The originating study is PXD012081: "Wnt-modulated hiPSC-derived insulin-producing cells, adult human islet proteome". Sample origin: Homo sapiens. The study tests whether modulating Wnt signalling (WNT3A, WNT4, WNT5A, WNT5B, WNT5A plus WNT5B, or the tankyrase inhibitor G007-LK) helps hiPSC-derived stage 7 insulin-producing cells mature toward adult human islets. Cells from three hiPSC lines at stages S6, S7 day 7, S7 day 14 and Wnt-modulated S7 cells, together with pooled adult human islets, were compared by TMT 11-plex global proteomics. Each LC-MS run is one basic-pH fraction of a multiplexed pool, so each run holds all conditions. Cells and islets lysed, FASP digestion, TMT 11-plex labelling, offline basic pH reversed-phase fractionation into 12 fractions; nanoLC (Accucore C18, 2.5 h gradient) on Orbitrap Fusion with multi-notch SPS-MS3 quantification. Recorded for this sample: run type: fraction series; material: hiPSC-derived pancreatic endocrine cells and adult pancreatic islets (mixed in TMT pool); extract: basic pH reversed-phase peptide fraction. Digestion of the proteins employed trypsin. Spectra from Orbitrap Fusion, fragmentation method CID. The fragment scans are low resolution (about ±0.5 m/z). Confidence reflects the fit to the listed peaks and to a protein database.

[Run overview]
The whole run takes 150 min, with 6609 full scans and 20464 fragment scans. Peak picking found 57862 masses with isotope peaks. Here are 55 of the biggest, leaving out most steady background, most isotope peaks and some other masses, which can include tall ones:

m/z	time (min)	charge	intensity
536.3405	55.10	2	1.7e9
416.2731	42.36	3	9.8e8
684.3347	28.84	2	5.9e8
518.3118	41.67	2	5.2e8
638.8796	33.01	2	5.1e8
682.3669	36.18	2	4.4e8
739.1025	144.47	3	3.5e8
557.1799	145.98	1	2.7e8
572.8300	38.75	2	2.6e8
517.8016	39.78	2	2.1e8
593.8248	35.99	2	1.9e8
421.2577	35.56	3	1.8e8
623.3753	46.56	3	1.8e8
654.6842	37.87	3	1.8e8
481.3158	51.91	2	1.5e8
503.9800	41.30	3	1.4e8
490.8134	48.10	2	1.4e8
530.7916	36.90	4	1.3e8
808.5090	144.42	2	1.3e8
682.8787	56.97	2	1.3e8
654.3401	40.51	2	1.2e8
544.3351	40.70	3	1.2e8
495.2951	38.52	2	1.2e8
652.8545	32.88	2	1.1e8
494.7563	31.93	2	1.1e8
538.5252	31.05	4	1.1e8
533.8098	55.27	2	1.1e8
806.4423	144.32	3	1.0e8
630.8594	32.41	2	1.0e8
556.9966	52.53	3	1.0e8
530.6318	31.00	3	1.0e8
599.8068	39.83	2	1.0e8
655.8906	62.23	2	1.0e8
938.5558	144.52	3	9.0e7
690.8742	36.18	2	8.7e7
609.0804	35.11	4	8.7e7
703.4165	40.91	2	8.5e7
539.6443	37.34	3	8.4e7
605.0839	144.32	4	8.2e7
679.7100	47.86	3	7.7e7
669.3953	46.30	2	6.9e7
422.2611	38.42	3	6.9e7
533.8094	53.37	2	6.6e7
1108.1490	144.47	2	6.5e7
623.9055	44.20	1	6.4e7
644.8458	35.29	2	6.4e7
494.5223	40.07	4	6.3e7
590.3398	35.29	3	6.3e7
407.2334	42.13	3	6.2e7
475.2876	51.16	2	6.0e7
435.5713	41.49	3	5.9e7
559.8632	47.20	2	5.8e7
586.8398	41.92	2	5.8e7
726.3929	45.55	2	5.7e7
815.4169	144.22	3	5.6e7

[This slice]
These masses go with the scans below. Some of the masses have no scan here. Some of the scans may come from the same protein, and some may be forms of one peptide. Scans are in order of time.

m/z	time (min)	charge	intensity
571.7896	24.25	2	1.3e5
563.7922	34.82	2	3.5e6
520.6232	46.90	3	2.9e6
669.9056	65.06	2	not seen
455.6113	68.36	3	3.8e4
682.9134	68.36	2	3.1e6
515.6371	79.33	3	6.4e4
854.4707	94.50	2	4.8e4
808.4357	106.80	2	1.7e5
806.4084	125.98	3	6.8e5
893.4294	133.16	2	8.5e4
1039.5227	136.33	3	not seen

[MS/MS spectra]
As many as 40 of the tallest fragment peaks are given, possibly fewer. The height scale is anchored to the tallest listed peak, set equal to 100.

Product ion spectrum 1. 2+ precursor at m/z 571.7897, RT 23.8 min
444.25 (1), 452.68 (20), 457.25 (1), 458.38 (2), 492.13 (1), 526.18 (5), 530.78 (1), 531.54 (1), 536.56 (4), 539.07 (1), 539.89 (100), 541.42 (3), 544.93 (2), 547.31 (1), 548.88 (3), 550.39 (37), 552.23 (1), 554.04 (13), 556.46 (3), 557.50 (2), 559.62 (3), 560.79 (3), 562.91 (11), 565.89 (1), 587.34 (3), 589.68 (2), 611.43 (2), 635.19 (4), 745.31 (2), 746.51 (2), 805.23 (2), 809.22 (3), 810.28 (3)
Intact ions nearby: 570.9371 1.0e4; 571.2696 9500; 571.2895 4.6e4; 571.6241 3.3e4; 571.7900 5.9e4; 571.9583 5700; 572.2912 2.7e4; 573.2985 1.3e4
Best match: [TMT6plex]-VEEAM[Oxidation]YR
Match confidence: very likely, 90%
From: Queuine tRNA-ribosyltransferase catalytic subunit 1 (QTRT1, Q9BXR0)
Peak annotations:
556.46,y4
562.91,precursor-H2O++
587.34,b3

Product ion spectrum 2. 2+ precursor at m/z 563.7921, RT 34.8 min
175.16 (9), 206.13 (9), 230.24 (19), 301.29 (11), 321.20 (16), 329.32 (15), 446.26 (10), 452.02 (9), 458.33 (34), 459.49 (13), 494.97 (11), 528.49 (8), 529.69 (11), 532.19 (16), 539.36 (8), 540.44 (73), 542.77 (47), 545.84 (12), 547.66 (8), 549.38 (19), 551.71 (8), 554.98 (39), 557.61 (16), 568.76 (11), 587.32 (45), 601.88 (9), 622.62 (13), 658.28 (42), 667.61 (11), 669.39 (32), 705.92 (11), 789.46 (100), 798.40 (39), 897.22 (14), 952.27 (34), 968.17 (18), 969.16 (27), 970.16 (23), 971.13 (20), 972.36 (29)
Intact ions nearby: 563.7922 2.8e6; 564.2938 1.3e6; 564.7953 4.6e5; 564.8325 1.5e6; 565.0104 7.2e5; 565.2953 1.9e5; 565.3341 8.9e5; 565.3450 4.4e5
Best match: [TMT6plex]-VEEAMYR
Match confidence: near certain, 99%
From: Queuine tRNA-ribosyltransferase catalytic subunit 1 (QTRT1, Q9BXR0)
Peak annotations:
175.16,y1
301.29,a1
321.20,y2-NH3
329.32,b1
458.33,b2
459.49,b2 isotope
540.44,y4
554.98,precursor-H2O++
587.32,b3
658.28,b4
669.39,y5
789.46,b5
798.40,y6

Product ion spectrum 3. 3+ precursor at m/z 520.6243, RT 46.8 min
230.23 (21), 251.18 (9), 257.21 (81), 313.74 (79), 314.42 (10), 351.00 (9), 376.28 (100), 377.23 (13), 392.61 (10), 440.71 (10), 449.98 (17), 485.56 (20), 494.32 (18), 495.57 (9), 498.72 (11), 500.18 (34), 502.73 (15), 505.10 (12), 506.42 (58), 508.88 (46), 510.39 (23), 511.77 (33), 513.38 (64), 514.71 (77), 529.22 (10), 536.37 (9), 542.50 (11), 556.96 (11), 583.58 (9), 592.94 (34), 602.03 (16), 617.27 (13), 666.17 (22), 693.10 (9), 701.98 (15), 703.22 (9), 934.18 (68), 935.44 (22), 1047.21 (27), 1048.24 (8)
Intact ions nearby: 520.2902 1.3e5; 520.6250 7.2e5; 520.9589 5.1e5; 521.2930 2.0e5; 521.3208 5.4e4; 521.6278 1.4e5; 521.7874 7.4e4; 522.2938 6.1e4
Best match: [TMT6plex]-NWSTTDIHK[TMT6plex]
Match confidence: very likely, 95%
From: Glycogenin-2 (GYG2, O15488)
Peak annotations:
257.21,y2++
313.74,y3++
376.28,y1
377.23,y1 isotope
513.38,y2
514.71,precursor-H2O+++
592.94,b8++
617.27,b3
934.18,b6

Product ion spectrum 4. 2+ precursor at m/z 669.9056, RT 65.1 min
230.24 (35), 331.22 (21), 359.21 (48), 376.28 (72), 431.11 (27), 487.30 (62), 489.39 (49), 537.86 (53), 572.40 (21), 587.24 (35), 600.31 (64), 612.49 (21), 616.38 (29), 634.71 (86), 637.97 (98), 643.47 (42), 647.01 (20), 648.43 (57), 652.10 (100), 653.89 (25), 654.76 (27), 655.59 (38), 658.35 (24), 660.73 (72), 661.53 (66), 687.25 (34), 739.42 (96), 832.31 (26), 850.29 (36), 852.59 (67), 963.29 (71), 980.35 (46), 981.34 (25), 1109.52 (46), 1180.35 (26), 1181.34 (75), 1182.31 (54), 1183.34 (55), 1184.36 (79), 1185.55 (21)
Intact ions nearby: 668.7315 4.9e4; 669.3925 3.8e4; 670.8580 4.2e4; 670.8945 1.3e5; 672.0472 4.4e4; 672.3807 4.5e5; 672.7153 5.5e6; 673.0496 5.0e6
Best match: [TMT6plex]-EQLSYLK[TMT6plex]
Match confidence: near certain, 99%
From: Cysteine-rich protein 2-binding protein (KAT14, Q9H8E8)
Peak annotations:
331.22,a1
359.21,b1
376.28,y1
487.30,b2
489.39,y2
572.40,a3
600.31,b3
660.73,precursor-H2O++
687.25,b4
739.42,y4
832.31,b5-H2O
850.29,b5
852.59,y5
980.35,y6
981.34,y6 isotope

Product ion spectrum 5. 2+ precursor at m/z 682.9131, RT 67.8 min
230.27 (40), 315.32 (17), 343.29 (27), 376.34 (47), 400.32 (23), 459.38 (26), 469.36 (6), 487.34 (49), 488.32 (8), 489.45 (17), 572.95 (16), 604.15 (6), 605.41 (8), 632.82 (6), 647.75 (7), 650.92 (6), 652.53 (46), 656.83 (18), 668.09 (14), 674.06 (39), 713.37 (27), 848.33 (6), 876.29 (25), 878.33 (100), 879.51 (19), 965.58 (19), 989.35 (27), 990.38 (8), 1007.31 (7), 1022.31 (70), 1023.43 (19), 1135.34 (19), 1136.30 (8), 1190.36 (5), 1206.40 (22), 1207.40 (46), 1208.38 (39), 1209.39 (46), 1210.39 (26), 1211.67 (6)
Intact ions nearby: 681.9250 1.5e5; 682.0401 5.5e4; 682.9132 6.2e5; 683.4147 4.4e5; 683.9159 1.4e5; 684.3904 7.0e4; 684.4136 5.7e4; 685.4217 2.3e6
Best match: [TMT6plex]-IGSPEYIK[TMT6plex]
Match confidence: near certain, 99%
From: EGF-like repeat and discoidin I-like domain-containing protein 3 (EDIL3, O43854)
Peak annotations:
315.32,a1
343.29,b1
376.34,y1
400.32,b2
459.38,a3
469.36,b3-H2O
487.34,b3
488.32,b3 isotope
489.45,y2
652.53,y3
674.06,precursor-H2O++
713.37,b5
876.29,b6
878.33,y5
879.51,y5 isotope
965.58,y6
989.35,b7
990.38,b7 isotope
1022.31,y7
1023.43,y7 isotope

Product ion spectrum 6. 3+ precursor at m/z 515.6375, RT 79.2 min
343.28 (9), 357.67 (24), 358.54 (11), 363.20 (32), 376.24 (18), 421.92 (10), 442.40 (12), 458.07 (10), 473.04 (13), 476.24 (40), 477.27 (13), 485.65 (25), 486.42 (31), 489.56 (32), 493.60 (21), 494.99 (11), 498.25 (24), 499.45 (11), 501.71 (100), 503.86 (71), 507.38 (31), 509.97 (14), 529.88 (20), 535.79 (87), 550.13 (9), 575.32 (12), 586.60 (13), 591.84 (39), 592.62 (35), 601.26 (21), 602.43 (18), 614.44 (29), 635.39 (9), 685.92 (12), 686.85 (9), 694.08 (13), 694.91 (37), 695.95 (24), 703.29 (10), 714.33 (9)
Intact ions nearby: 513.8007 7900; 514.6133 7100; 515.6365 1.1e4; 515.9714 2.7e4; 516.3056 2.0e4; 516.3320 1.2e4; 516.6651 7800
Best match: [TMT6plex]-QTAALQQVLSTR
Match confidence: near certain, 99%
From: Mediator of RNA polymerase II transcription subunit 16 (MED16, Q9Y2X0)
Peak annotations:
363.20,y3
421.92,b6++
473.04,y8++
476.24,y4
477.27,y4 isotope
485.65,b7++
535.79,b8++
575.32,y5
591.84,b9++
601.26,b4
635.39,b10++
685.92,b11++
703.29,y6
714.33,b5

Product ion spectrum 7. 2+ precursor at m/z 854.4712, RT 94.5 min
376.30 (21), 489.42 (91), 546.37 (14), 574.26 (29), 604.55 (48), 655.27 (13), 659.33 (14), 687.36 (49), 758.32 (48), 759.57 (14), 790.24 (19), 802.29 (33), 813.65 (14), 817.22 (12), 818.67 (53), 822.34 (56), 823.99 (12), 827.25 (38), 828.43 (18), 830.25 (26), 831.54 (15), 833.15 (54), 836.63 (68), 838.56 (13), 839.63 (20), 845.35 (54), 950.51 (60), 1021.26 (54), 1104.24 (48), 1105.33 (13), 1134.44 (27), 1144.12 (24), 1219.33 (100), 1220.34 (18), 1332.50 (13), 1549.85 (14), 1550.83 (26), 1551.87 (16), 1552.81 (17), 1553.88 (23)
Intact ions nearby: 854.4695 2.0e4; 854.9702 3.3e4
Best match: [TMT6plex]-GTWLASGSDDLK[TMT6plex]
Match confidence: near certain, 99%
From: DDB1- and CUL4-associated factor 8 (DCAF8, Q5TAQ9)
Peak annotations:
376.30,y1
489.42,y2
546.37,a3
574.26,b3
604.55,y3
659.33,a4
687.36,b4
758.32,b5
950.51,y7
1021.26,y8
1104.24,b9
1105.33,b9 isotope
1134.44,y9
1219.33,b10
1220.34,b10 isotope
1332.50,b11

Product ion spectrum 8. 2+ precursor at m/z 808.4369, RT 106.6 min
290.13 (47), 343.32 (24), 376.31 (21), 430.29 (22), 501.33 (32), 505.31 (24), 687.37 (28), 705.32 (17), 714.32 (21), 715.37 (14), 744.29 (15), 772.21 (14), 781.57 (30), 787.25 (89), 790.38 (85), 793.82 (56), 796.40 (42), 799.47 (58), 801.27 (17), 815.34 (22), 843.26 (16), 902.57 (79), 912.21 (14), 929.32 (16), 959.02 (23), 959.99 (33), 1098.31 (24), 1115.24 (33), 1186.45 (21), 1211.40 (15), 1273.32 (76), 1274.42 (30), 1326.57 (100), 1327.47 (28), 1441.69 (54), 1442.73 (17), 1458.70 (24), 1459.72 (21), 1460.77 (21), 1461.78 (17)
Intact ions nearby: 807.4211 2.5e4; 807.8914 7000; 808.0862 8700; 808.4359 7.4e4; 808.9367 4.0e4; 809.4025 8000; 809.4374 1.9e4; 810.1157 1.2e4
Best match: [TMT6plex]-ISAWQSPVLDDR
Match confidence: near certain, 99%
From: Non-lysosomal glucosylceramidase (GBA2, Q9HCG7)
Peak annotations:
290.13,y2
343.32,b1
430.29,b2
501.33,b3
687.37,b4
714.32,y6
799.47,precursor-H2O++
801.27,y7
815.34,b5
902.57,b6
929.32,y8
1115.24,y9
1186.45,y10
1273.32,y11
1274.42,y11 isotope
1326.57,b10
1327.47,b10 isotope
1441.69,b11
1442.73,b11 isotope

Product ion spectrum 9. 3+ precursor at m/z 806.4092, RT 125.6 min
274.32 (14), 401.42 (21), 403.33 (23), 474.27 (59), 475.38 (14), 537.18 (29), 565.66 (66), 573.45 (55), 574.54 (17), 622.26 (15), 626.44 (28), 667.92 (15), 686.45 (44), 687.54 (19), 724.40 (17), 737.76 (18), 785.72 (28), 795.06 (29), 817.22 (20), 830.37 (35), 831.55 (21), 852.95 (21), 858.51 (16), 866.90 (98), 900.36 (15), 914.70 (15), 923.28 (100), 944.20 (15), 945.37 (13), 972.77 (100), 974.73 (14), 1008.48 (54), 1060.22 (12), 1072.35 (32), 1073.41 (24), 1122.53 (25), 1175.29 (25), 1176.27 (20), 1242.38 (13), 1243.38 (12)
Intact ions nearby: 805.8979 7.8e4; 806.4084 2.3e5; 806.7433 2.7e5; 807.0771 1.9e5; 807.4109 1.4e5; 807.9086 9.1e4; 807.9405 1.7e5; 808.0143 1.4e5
Best match: [TMT6plex]-GNPQGFNQGLDC[Carbamidomethyl]DVIVAEVR
Match confidence: near certain, 99%
From: N(6)-adenosine-methyltransferase catalytic subunit METTL3 (METTL3, Q86U44)
Peak annotations:
274.32,y2
401.42,b2
403.33,y3
474.27,y4
475.38,y4 isotope
573.45,y5
574.54,y5 isotope
622.26,b10++
626.44,b4
686.45,y6
687.54,y6 isotope
737.76,y13++
785.72,y7 or y14-H2O++
817.22,b13++
830.37,b6
831.55,b6 isotope
866.90,b14++
900.36,y8
923.28,b15++
972.77,b16++
1008.48,b17++
1072.35,b18++ or b8
1122.53,b19++

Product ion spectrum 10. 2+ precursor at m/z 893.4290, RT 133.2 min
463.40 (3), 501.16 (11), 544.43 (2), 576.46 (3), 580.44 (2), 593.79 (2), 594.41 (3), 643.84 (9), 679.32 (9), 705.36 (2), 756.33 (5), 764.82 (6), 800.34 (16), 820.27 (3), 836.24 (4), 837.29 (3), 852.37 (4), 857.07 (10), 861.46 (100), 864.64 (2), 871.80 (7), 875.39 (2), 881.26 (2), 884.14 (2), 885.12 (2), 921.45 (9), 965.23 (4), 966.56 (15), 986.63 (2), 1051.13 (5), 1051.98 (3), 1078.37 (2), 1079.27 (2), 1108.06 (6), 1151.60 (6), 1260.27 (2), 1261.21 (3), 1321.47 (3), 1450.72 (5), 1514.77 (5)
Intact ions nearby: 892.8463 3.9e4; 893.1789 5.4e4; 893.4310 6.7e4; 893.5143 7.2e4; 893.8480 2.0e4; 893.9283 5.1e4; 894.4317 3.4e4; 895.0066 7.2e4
Best match: [TMT6plex]-TLNM[Oxidation]DMFTWEPR
Match confidence: very likely, 90%
From: EGF-like repeat and discoidin I-like domain-containing protein 3 (EDIL3, O43854)
Peak annotations:
705.36,b4
966.56,y7
1514.77,b10

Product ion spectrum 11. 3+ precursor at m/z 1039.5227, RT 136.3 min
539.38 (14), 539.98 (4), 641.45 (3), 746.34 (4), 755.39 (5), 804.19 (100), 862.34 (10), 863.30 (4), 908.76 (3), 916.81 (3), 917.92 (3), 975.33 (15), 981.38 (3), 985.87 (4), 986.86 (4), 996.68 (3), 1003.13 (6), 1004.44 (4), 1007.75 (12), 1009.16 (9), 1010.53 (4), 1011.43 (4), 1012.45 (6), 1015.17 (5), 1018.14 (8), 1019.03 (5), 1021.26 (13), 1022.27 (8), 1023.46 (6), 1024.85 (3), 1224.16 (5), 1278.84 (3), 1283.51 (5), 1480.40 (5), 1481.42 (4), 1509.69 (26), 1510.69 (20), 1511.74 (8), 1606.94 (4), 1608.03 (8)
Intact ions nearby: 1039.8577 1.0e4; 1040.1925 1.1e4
Best match: [TMT6plex]-VFEK[TMT6plex]DFGPIDPEC[Carbamidomethyl]TC[Carbamidomethyl]PTC[Carbamidomethyl]QK[TMT6plex] isolated at M+1
Match confidence: very likely, 90%
From: Queuine tRNA-ribosyltransferase catalytic subunit 1 (QTRT1, Q9BXR0)
Peak annotations:
539.38,b5++
641.45,b7++
755.39,y10++
804.19,b10++
862.34,y5
863.30,y5 isotope
916.81,b12++
1004.44,y6-H2O
1283.51,y8
1509.69,y10
1510.69,y10 isotope
1606.94,b10

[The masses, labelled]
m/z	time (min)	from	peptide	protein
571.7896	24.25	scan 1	[TMT6plex]-VEEAM[Oxidation]YR	QTRT1
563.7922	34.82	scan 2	[TMT6plex]-VEEAMYR	QTRT1
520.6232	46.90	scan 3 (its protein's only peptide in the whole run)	[TMT6plex]-NWSTTDIHK[TMT6plex]	GYG2 (rests on one peptide)
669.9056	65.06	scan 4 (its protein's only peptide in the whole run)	[TMT6plex]-EQLSYLK[TMT6plex]	KAT14 (rests on one peptide)
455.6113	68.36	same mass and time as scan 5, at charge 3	[TMT6plex]-IGSPEYIK[TMT6plex]	EDIL3
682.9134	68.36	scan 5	[TMT6plex]-IGSPEYIK[TMT6plex]	EDIL3
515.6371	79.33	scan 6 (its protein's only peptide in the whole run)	[TMT6plex]-QTAALQQVLSTR	MED16 (rests on one peptide)
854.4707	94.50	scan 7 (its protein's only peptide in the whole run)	[TMT6plex]-GTWLASGSDDLK[TMT6plex]	DCAF8 (rests on one peptide)
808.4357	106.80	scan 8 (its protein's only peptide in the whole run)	[TMT6plex]-ISAWQSPVLDDR	GBA2 (rests on one peptide)
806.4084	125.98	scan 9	[TMT6plex]-GNPQGFNQGLDC[Carbamidomethyl]DVIVAEVR	METTL3
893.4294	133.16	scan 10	[TMT6plex]-TLNM[Oxidation]DMFTWEPR	EDIL3
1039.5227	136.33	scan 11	[TMT6plex]-VFEK[TMT6plex]DFGPIDPEC[Carbamidomethyl]TC[Carbamidomethyl]PTC[Carbamidomethyl]QK[TMT6plex] isolated at M+1	QTRT1

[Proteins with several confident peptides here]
- Scans 1, 2 and 11: 2 peptides of Queuine tRNA-ribosyltransferase catalytic subunit 1 (QTRT1, Q9BXR0). These scans cover residues 171-177 and 305-324 of its 403 residues.
- Scans 5 and 10: 2 peptides of EGF-like repeat and discoidin I-like domain-containing protein 3 (EDIL3, O43854). These scans cover residues 237-244 and 343-354 of its 480 residues.